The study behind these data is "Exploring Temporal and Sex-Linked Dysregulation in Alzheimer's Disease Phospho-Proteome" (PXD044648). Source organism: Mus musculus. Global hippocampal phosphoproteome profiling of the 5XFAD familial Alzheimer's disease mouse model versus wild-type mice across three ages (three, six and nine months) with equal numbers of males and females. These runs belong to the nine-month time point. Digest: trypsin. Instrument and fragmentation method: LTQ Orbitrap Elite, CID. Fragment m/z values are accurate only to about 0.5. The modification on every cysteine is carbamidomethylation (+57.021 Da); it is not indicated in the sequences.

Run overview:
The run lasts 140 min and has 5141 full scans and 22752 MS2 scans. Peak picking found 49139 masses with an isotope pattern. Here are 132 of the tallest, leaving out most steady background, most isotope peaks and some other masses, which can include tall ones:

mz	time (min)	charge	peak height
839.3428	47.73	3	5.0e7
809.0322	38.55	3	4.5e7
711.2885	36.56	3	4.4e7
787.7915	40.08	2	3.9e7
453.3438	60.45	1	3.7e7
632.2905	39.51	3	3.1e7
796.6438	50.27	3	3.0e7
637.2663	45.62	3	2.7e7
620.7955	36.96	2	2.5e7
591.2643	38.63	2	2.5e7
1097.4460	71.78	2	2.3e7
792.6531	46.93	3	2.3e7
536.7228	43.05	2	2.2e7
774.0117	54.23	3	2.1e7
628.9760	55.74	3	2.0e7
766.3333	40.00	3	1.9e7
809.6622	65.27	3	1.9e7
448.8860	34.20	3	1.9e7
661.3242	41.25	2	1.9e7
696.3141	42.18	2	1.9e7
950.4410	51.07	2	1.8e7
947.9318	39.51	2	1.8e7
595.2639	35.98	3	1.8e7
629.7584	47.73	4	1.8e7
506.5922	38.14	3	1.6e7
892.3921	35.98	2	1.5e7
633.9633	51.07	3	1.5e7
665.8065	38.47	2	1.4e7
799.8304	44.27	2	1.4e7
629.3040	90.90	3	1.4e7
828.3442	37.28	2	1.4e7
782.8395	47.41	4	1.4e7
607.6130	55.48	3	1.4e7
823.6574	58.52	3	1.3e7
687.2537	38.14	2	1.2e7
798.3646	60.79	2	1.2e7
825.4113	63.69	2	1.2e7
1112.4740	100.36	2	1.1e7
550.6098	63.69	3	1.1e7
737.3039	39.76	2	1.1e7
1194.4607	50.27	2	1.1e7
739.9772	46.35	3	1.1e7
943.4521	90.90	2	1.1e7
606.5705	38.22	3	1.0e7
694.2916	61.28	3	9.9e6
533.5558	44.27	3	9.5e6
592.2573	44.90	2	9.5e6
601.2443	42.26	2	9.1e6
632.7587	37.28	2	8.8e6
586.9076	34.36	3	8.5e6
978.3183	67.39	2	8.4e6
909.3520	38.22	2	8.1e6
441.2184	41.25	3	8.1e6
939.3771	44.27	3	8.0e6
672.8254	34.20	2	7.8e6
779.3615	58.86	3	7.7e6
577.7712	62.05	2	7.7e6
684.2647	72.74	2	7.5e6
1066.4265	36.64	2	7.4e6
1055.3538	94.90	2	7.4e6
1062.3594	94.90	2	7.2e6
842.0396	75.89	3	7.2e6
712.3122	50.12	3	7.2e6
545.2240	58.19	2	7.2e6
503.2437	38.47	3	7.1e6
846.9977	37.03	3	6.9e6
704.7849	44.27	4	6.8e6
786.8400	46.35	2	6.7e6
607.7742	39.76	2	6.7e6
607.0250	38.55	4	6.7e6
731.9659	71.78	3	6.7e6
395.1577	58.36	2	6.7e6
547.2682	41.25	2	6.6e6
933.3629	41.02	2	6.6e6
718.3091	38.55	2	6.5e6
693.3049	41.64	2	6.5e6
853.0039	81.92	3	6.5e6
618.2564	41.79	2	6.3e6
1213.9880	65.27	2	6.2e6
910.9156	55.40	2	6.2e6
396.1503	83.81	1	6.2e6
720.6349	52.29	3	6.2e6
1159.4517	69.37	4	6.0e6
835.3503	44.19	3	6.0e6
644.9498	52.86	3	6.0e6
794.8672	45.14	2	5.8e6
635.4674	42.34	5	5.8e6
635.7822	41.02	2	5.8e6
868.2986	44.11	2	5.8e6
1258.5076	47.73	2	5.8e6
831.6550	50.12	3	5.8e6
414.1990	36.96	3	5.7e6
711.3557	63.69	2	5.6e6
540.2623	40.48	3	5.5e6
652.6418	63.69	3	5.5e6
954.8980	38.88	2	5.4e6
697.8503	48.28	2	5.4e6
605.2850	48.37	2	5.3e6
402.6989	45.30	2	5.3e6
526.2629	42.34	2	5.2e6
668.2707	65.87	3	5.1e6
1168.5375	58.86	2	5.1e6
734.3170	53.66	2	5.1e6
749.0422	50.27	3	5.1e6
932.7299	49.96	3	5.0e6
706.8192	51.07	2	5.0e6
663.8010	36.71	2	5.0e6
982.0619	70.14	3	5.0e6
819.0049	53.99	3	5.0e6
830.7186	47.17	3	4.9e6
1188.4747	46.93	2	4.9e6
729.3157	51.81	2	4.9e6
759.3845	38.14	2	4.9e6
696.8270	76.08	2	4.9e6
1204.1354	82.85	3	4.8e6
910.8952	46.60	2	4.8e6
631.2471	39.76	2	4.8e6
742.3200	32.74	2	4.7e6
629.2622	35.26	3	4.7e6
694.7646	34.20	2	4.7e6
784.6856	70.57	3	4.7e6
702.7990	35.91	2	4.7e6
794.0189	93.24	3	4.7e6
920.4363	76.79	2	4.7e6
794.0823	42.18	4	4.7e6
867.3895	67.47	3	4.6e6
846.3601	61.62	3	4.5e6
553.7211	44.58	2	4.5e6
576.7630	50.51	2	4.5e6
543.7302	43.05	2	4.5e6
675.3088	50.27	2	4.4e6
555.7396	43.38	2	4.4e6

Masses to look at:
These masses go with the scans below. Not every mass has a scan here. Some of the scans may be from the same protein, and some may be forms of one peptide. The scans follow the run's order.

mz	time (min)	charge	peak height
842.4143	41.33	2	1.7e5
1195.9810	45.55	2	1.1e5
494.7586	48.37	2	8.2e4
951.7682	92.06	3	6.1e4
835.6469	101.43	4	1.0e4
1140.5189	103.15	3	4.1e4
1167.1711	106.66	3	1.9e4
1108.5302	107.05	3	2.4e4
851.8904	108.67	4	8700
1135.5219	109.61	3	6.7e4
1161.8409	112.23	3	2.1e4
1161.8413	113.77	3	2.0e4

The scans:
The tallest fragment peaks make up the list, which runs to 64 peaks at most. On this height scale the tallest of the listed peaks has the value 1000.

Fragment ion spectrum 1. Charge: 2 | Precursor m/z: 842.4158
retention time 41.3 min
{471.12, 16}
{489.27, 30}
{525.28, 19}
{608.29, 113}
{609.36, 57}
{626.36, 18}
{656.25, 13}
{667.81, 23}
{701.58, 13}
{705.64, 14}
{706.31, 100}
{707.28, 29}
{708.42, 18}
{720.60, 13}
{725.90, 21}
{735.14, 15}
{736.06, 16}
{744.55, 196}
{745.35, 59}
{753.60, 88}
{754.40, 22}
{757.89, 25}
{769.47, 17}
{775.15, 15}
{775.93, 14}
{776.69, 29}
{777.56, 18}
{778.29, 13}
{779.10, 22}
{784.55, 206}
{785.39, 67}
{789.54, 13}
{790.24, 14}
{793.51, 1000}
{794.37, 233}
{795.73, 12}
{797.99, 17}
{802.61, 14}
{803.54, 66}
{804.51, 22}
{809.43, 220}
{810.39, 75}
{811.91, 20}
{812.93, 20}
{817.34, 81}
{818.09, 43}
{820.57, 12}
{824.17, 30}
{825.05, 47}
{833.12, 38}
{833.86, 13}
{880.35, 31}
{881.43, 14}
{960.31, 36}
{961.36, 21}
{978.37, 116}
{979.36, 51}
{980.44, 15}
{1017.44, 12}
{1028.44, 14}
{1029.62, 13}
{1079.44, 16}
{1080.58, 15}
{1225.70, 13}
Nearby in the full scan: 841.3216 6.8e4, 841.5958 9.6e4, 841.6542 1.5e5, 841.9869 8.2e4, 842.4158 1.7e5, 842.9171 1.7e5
Marked peaks:
y5: 489.27
y7: 784.55
y9: 978.37
b6: 706.31
b7: 803.54
y9-98: 880.35
y9-18: 960.31
b6-98: 608.29
parent-98^2+: 793.51
b6 13C: 707.28
b7 13C: 804.51
y9 13C: 979.36
Possible sequences:
1. VAVVRT(ph)PPKS(ph)PSASK | favoured, 75%
2. VAVVRT(ph)PPKSPS(ph)ASK | outside chance, 15%
3. VAVVRT(ph)PPKSPSAS(ph)K | outside chance, 5%
Too few site-determining ions to place the modification firmly.

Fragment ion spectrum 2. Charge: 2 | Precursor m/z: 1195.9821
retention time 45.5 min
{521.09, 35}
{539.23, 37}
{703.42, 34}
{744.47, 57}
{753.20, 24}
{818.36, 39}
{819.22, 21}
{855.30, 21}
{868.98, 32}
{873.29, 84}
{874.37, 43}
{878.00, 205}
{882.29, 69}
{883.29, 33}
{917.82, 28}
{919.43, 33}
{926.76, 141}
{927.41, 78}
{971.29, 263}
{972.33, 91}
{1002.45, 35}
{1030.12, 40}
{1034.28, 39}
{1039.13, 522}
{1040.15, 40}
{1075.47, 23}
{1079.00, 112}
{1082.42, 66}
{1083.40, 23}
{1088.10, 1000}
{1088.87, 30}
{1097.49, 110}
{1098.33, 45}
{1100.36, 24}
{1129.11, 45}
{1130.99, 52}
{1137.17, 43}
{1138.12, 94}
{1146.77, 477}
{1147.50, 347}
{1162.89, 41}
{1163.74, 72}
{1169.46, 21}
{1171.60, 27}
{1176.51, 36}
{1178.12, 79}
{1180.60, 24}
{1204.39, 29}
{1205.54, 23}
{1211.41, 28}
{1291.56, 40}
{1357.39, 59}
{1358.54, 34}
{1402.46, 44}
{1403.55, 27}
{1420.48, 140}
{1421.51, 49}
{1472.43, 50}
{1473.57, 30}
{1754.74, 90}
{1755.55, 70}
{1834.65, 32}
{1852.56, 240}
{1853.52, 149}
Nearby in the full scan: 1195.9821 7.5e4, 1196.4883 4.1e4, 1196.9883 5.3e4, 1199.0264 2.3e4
Marked peaks:
y9: 971.29
y10: 1100.36
y13: 1357.39
y14: 1472.43
y18^2+: 926.76
y21^2+: 1088.10
b5: 539.23
b9: 919.43
b10: 1034.28
b13: 1291.56
b14: 1420.48
y9-98: 873.29
y10-98: 1002.45
y11-18: 1211.41
y18-98: 1754.74
y18-18: 1834.65
y21-18^2+: 1079.00
b14-18: 1402.46
y18-98^2+ or y17^2+: 878.00
y21-98^2+ or y20^2+: 1039.13
y18 or b18-18: 1852.56
parent-98^2+: 1146.77
y9 13C: 972.33
y13 13C: 1358.54
b14 13C: 1421.51
y14 13C: 1473.57
Possible sequences:
1. ESPPQPPADDGAEEPGS(ph)ETSDAK | uncertain, 40%
2. ESPPQPPADDGAEEPGSETS(ph)DAK | uncertain, 40%
3. ESPPQPPADDGAEEPGSET(ph)SDAK | outside chance, 20%
Too few site-determining ions to place the modification firmly.

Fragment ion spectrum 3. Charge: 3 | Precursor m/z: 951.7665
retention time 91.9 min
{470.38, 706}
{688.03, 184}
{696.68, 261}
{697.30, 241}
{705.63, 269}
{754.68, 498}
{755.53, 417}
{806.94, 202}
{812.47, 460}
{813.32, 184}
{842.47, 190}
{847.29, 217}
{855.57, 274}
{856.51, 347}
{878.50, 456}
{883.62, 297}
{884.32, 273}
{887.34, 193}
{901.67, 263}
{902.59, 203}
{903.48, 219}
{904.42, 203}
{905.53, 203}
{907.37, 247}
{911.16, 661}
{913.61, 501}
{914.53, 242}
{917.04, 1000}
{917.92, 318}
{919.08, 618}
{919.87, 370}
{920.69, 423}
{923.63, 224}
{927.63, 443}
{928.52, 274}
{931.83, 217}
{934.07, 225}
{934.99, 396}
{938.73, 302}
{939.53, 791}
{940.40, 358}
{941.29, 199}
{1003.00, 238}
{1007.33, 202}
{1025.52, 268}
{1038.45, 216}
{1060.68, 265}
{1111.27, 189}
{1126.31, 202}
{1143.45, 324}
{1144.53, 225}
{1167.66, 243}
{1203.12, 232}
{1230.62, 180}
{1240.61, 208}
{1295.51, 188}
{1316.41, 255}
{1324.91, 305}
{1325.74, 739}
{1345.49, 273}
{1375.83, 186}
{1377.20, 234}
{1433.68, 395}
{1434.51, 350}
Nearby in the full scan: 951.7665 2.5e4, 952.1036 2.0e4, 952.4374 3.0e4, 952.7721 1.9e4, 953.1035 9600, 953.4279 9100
Marked peaks:
y11: 1143.45
y12: 1230.62
y13: 1345.49
b9: 883.62
b14^2+: 754.68
b15^2+: 812.47
b20^2+: 1060.68
b21^2+: 1111.27
b22^2+: 1167.66
b23^2+: 1203.12
b25^2+: 1324.91
b16-98^2+: 806.94
parent-98^3+: 919.08
y11 13C: 1144.53
Possible sequences:
1. HLSNVSSTGS(ph)IDMVDSPQLATLADEVS | outside chance, 30%
2. HLS(ph)NVSSTGSIDMVDSPQLATLADEVS | outside chance, 20%
3. HLSNVS(ph)STGSIDMVDSPQLATLADEVS | outside chance, 15%
4. HLSNVSS(ph)TGSIDMVDSPQLATLADEVS | outside chance, 15%
Too few site-determining ions to place the modification firmly.

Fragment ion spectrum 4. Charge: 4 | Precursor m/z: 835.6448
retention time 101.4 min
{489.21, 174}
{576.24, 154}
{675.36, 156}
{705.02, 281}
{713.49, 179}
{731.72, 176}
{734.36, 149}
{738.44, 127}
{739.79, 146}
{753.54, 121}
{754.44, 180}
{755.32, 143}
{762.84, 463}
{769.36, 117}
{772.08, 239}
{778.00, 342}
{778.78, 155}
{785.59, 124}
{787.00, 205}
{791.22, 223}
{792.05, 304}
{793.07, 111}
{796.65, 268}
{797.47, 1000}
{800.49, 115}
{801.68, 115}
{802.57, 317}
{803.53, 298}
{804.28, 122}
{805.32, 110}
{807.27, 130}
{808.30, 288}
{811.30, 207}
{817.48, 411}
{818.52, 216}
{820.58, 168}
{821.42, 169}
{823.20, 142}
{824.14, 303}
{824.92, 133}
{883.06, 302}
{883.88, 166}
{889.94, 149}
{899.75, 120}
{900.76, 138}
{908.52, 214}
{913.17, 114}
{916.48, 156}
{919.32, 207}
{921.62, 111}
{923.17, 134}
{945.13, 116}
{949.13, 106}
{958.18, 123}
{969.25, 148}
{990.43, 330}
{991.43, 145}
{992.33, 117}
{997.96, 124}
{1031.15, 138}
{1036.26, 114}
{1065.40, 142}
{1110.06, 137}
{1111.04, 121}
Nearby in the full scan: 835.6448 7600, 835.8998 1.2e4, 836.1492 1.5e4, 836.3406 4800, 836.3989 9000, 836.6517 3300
Marked peaks:
y5: 489.21
y6: 576.24
y7: 675.36
y9: 919.32
y10: 990.43
y18^2+: 908.52
y19^2+: 958.18
b14^2+: 762.84
b8-98: 808.30
b11-98: 1065.40
y10 13C: 991.43
Possible sequences:
1. HLS(ph)NVSSTGSIDM(ox)VDSPQLATLADEVSASLAK | outside chance, 20%
2. HLSNVSSTGSIDM(ox)VDS(ph)PQLATLADEVSASLAK | outside chance, 20%
3. HLSNVS(ph)STGSIDM(ox)VDSPQLATLADEVSASLAK | outside chance, 15%
4. HLSNVSS(ph)TGSIDM(ox)VDSPQLATLADEVSASLAK | outside chance, 15%
Too few site-determining ions to place the modification firmly.

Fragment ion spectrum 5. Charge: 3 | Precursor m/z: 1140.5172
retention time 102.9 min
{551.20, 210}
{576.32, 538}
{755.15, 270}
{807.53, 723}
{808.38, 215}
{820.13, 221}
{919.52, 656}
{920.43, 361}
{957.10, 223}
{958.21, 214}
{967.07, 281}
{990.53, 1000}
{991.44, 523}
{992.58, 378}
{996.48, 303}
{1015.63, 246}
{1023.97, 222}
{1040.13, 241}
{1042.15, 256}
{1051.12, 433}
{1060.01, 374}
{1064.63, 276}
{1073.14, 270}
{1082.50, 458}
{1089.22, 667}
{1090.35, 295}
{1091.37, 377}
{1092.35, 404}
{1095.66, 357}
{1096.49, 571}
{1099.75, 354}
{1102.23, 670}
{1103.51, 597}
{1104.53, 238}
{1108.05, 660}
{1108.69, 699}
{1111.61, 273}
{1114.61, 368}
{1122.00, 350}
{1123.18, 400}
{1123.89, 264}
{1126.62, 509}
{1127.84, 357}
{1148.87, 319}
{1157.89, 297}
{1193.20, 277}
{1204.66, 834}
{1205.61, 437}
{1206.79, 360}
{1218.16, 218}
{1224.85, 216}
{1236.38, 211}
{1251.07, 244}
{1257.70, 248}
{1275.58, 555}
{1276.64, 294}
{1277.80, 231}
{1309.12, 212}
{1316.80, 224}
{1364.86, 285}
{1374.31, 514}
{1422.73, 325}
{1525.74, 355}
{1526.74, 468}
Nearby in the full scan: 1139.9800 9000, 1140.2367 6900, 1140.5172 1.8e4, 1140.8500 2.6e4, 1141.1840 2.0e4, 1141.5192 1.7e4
Marked peaks:
y6: 576.32
y9: 919.52
y10: 990.53
y11: 1103.51
y12: 1204.66
y13: 1275.58
y16^2+: 807.53
b5: 551.20
b19^2+: 1073.14
b20^2+: 1108.69
b23^2+: 1251.07
b26^2+: 1422.73
y13-18: 1257.70
b19-98^2+: 1023.97
parent-98^3+: 1108.05
y9 13C: 920.43
y10 13C: 991.44
y11 13C: 1104.53
y12 13C: 1205.61
y13 13C: 1276.64
Possible sequences:
1. HLSNVSSTGS(ph)IDM(ox)VDS(ph)PQLATLADEVSASLAK | outside chance, 25%
2. HLSNVS(ph)STGSIDM(ox)VDS(ph)PQLATLADEVSASLAK | outside chance, 15%
3. HLSNVSS(ph)TGSIDM(ox)VDS(ph)PQLATLADEVSASLAK | outside chance, 10%
4. HLSNVS(ph)STGS(ph)IDM(ox)VDSPQLATLADEVSASLAK | outside chance, 5%
Too few site-determining ions to place the modification firmly.

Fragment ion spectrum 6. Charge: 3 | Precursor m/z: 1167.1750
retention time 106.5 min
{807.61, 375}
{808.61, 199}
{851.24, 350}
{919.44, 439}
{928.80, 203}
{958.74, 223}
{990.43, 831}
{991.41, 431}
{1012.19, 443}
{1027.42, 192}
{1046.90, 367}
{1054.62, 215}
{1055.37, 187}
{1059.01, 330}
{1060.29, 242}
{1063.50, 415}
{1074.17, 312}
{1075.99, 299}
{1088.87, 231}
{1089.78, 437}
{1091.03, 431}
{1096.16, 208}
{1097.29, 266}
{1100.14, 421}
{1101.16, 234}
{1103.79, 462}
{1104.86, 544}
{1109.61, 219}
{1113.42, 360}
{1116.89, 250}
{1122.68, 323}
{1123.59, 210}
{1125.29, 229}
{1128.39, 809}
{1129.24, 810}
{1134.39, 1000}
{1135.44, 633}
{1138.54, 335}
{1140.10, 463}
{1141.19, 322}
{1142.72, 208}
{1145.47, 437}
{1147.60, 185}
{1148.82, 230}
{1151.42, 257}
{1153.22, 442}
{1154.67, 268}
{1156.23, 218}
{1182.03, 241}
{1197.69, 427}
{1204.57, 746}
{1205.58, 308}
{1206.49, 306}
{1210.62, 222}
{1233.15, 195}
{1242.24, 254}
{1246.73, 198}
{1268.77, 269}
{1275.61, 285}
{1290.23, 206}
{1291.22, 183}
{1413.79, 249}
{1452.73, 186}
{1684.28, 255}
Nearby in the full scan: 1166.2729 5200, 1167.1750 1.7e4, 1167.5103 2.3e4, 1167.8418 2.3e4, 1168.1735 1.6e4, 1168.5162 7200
Marked peaks:
y9: 919.44
y10: 990.43
y12: 1204.57
y13: 1275.61
y16^2+: 807.61
y21^2+: 1129.24
b20^2+: 1148.82
b11-98: 1145.47
b23-98^2+: 1242.24
b26-98^2+: 1413.79
y11 or b19-18^2+: 1103.79
parent-98^3+: 1134.39
y10 13C: 991.41
y12 13C: 1205.58
Possible sequences:
1. HLSNVS(ph)STGS(ph)IDM(ox)VDS(ph)PQLATLADEVSASLAK | outside chance, 10%
2. HLS(ph)NVSSTGS(ph)IDM(ox)VDS(ph)PQLATLADEVSASLAK | outside chance, 10%
3. HLSNVSS(ph)TGS(ph)IDM(ox)VDS(ph)PQLATLADEVSASLAK | outside chance, 10%
4. HLSNVS(ph)S(ph)TGSIDM(ox)VDS(ph)PQLATLADEVSASLAK | outside chance, 10%
Too few site-determining ions to place the modification firmly.

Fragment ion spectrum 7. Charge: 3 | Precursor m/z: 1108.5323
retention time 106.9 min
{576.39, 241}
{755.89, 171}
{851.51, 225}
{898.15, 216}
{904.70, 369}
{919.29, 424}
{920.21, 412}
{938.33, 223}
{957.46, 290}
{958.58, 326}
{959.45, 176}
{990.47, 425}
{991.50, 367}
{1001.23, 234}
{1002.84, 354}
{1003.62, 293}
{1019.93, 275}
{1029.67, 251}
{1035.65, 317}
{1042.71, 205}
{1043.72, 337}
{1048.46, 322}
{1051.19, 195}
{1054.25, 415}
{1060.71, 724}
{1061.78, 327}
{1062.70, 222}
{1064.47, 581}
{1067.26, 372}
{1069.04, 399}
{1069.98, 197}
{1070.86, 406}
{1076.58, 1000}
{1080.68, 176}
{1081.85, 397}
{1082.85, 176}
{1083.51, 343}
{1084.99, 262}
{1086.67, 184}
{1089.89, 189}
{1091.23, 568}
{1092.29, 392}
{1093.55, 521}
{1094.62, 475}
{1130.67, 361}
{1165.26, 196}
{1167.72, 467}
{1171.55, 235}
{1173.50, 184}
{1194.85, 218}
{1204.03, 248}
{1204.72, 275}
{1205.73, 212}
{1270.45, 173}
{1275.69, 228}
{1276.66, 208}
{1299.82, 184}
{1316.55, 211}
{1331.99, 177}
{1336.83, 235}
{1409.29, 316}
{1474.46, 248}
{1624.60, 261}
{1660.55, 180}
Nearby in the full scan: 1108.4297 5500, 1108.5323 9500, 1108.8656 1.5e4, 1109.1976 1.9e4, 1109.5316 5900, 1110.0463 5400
Marked peaks:
y6: 576.39
y9: 919.29
y10: 990.47
y12: 1204.72
y13: 1275.69
b11: 1083.51
b17^2+: 904.70
b20^2+: 1060.71
b22^2+: 1167.72
b27-18^2+: 1409.29
y12 13C: 1205.73
y13 13C: 1276.66
Possible sequences:
1. HLSNVSSTGSIDMVDS(ph)PQLATLADEVSASLAK | uncertain, 50%
2. HLS(ph)NVSSTGSIDMVDSPQLATLADEVSASLAK | outside chance, 10%
3. HLSNVS(ph)STGSIDMVDSPQLATLADEVSASLAK | outside chance, 10%
4. HLSNVSS(ph)TGSIDMVDSPQLATLADEVSASLAK | outside chance, 10%
Too few site-determining ions to place the modification firmly.

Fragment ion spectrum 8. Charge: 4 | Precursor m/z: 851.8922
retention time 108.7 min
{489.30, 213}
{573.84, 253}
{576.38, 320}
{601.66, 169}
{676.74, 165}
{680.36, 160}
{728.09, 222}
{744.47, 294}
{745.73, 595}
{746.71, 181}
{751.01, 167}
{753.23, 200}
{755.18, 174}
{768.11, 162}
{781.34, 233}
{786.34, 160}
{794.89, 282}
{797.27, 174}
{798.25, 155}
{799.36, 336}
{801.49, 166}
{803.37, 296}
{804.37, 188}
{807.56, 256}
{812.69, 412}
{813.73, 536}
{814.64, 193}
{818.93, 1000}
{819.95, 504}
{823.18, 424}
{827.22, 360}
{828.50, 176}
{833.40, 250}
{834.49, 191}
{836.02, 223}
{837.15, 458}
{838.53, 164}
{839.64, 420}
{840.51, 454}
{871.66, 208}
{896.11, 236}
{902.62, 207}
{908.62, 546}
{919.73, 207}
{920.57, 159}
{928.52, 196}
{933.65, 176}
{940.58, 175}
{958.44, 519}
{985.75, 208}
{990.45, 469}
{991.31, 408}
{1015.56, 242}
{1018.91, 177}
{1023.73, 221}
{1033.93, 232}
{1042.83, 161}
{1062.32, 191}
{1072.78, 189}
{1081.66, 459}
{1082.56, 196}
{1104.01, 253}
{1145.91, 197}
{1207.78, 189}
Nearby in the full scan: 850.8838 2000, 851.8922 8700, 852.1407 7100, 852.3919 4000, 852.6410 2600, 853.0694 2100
Marked peaks:
y5: 489.30
y6: 576.38
y10: 990.45
y16^2+: 807.56
y18^2+: 908.62
y19^2+: 958.44
y20^2+: 1023.73
b14^2+: 794.89
b16^2+: 896.11
b22^2+: 1207.78
b15-98^2+: 803.37
b13^2+ or b14-98^2+: 745.73
parent-98^4+: 827.22
Possible sequences:
1. HLS(ph)NVSSTGS(ph)IDMVDSPQLATLADEVSASLAK picked at isotope +1 | outside chance, 10%
2. HLSNVSS(ph)TGS(ph)IDMVDSPQLATLADEVSASLAK picked at isotope +1 | outside chance, 10%
3. HLSNVS(ph)STGS(ph)IDMVDSPQLATLADEVSASLAK picked at isotope +1 | outside chance, 10%
4. HLS(ph)NVS(ph)STGSIDMVDSPQLATLADEVSASLAK picked at isotope +1 | outside chance, 10%
Too few site-determining ions to place the modification firmly.

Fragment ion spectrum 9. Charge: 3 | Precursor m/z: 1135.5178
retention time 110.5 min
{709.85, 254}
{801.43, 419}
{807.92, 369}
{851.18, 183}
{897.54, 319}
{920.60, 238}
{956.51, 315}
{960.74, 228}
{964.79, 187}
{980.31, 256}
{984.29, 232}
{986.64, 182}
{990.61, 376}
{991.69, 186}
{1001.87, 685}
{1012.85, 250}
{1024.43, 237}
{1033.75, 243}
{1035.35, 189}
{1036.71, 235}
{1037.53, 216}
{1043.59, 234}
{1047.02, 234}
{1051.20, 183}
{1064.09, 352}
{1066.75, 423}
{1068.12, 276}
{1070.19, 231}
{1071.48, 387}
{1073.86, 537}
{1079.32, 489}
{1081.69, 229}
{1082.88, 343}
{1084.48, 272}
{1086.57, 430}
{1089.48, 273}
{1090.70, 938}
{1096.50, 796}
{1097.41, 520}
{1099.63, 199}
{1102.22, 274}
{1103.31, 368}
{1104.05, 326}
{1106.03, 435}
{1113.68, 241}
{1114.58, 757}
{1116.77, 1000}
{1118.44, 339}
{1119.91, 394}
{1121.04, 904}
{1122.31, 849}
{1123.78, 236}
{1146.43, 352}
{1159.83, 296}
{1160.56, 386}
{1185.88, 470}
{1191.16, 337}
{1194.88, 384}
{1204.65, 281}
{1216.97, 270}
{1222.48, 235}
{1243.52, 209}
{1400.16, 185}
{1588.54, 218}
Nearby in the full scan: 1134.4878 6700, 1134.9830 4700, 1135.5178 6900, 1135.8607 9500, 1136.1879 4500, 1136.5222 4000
Marked peaks:
y10: 990.61
y12: 1204.65
y16^2+: 807.92
y21^2+: 1121.04
b23^2+: 1243.52
b21-98^2+: 1102.22
y10 13C: 991.69
Possible sequences:
1. HLSNVS(ph)STGSIDMVDS(ph)PQLATLADEVSASLAK picked at isotope +1 | outside chance, 10%
2. HLSNVSS(ph)TGSIDMVDS(ph)PQLATLADEVSASLAK picked at isotope +1 | outside chance, 10%
3. HLS(ph)NVSSTGSIDMVDS(ph)PQLATLADEVSASLAK picked at isotope +1 | outside chance, 10%
4. HLSNVSSTGS(ph)IDMVDS(ph)PQLATLADEVSASLAK picked at isotope +1 | outside chance, 5%
Too few site-determining ions to place the modification firmly.

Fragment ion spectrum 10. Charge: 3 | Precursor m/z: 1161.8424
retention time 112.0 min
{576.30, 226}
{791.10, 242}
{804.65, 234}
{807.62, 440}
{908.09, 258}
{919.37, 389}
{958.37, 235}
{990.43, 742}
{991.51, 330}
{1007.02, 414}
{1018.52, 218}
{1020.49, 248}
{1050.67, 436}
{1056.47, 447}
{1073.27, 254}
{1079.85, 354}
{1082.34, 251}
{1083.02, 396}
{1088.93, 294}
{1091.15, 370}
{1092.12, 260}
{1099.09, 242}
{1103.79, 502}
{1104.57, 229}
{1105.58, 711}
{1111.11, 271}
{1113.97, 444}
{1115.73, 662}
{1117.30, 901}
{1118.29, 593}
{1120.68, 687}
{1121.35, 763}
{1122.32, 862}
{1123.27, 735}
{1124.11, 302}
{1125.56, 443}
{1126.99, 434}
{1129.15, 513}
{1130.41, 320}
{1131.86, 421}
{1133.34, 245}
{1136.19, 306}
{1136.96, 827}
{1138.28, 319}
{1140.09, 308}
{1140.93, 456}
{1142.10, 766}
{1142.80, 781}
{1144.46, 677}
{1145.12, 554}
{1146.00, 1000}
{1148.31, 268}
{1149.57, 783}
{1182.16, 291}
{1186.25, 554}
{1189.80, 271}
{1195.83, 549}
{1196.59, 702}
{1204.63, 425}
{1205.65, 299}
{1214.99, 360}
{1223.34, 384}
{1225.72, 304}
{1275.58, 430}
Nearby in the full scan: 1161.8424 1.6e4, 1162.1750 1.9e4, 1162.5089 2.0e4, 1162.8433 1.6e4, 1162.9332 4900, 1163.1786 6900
Marked peaks:
y6: 576.30
y8: 804.65
y9: 919.37
y10: 990.43
y11: 1103.79
y12: 1204.63
y13: 1275.58
y16^2+: 807.62
y21^2+: 1121.35
b10: 1130.41
b20^2+: 1140.93
b21-98^2+: 1142.10
b21-18^2+: 1182.16
a8: 958.37
parent-98^3+: 1129.15
y10 13C: 991.51
y12 13C: 1205.65
Possible sequences:
1. HLSNVS(ph)S(ph)TGSIDMVDS(ph)PQLATLADEVSASLAK | outside chance, 10%
2. HLS(ph)NVSS(ph)TGSIDMVDS(ph)PQLATLADEVSASLAK | outside chance, 10%
3. HLS(ph)NVS(ph)STGSIDMVDS(ph)PQLATLADEVSASLAK | outside chance, 10%
4. HLSNVS(ph)STGS(ph)IDMVDS(ph)PQLATLADEVSASLAK | outside chance, 5%
Too few site-determining ions to place the modification firmly.

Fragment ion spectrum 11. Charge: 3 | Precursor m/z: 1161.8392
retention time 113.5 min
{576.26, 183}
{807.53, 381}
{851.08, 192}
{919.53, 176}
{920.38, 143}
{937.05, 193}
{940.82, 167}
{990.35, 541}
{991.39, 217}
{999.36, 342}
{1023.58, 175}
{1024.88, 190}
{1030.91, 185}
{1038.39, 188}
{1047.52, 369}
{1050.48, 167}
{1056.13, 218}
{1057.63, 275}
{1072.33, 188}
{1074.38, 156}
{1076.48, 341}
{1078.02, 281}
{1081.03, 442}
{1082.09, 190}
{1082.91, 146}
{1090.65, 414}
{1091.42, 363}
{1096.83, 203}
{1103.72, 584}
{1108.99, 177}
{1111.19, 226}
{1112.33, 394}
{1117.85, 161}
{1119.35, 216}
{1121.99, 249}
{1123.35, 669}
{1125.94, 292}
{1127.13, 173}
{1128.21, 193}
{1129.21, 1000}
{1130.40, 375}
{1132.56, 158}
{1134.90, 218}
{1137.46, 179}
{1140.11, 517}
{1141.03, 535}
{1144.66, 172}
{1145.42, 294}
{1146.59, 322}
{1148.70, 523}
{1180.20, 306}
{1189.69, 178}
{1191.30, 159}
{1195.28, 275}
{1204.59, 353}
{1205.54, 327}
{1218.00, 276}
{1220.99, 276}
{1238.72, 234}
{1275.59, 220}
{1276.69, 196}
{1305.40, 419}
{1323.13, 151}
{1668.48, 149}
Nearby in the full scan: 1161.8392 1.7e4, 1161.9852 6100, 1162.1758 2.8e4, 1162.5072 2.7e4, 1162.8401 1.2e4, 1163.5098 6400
Marked peaks:
y6: 576.26
y9: 919.53
y10: 990.35
y11: 1103.72
y12: 1204.59
y13: 1275.59
y16^2+: 807.53
y17^2+: 851.08
y20^2+: 1023.58
y21^2+: 1081.03
y22^2+: 1137.46
b9: 1123.35
b14: 1668.48
b21^2+: 1191.30
b10-98: 1112.33
b11-18: 1305.40
b18-98^2+: 999.36
b19-98^2+: 1056.13
b22-18^2+: 1238.72
parent-98^3+: 1129.21
y10 13C: 991.39
y12 13C: 1205.54
y13 13C: 1276.69
Possible sequences:
1. HLS(ph)NVS(ph)S(ph)TGSIDMVDSPQLATLADEVSASLAK | outside chance, 15%
2. HLSNVS(ph)S(ph)T(ph)GSIDMVDSPQLATLADEVSASLAK | outside chance, 10%
3. HLS(ph)NVS(ph)ST(ph)GSIDMVDSPQLATLADEVSASLAK | outside chance, 10%
4. HLS(ph)NVSS(ph)T(ph)GSIDMVDSPQLATLADEVSASLAK | outside chance, 10%
Too few site-determining ions to place the modification firmly.

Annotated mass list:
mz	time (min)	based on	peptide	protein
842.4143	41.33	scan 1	VAVVRT(ph)PPKS(ph)PSASK (site uncertain)	Mapt
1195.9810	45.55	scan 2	ESPPQPPADDGAEEPGS(ph)ETSDAK (site uncertain)	Mapt
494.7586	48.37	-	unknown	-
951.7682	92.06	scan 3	HLSNVSSTGS(ph)IDMVDSPQLATLADEVS (only a guess)	Mapt, if the peptide is right
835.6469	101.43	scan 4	HLS(ph)NVSSTGSIDM(ox)VDSPQLATLADEVSASLAK (only a guess)	Mapt, if the peptide is right
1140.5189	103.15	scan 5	HLSNVSSTGS(ph)IDM(ox)VDS(ph)PQLATLADEVSASLAK (only a guess)	Mapt, if the peptide is right
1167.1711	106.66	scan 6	HLSNVS(ph)STGS(ph)IDM(ox)VDS(ph)PQLATLADEVSASLAK (only a guess)	Mapt, if the peptide is right
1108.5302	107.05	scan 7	HLSNVSSTGSIDMVDS(ph)PQLATLADEVSASLAK (uncertain)	Mapt, if the peptide is right
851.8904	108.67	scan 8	HLS(ph)NVSSTGS(ph)IDMVDSPQLATLADEVSASLAK picked at isotope +1 (only a guess)	Mapt, if the peptide is right
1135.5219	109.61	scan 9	HLSNVS(ph)STGSIDMVDS(ph)PQLATLADEVSASLAK picked at isotope +1 (only a guess)	Mapt, if the peptide is right
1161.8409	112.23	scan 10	HLSNVS(ph)S(ph)TGSIDMVDS(ph)PQLATLADEVSASLAK (only a guess)	Mapt, if the peptide is right
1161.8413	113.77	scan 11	HLS(ph)NVS(ph)S(ph)TGSIDMVDSPQLATLADEVSASLAK (only a guess)	Mapt, if the peptide is right

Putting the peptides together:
- Scans 1 and 2: 2 peptides of Microtubule-associated protein tau (Mapt, P10637). These scans cover residues 34-56 and 518-532 of its 733 residues. Scans 3, 4, 5, 6, 7, 8, 9, 10 and 11 may belong here too.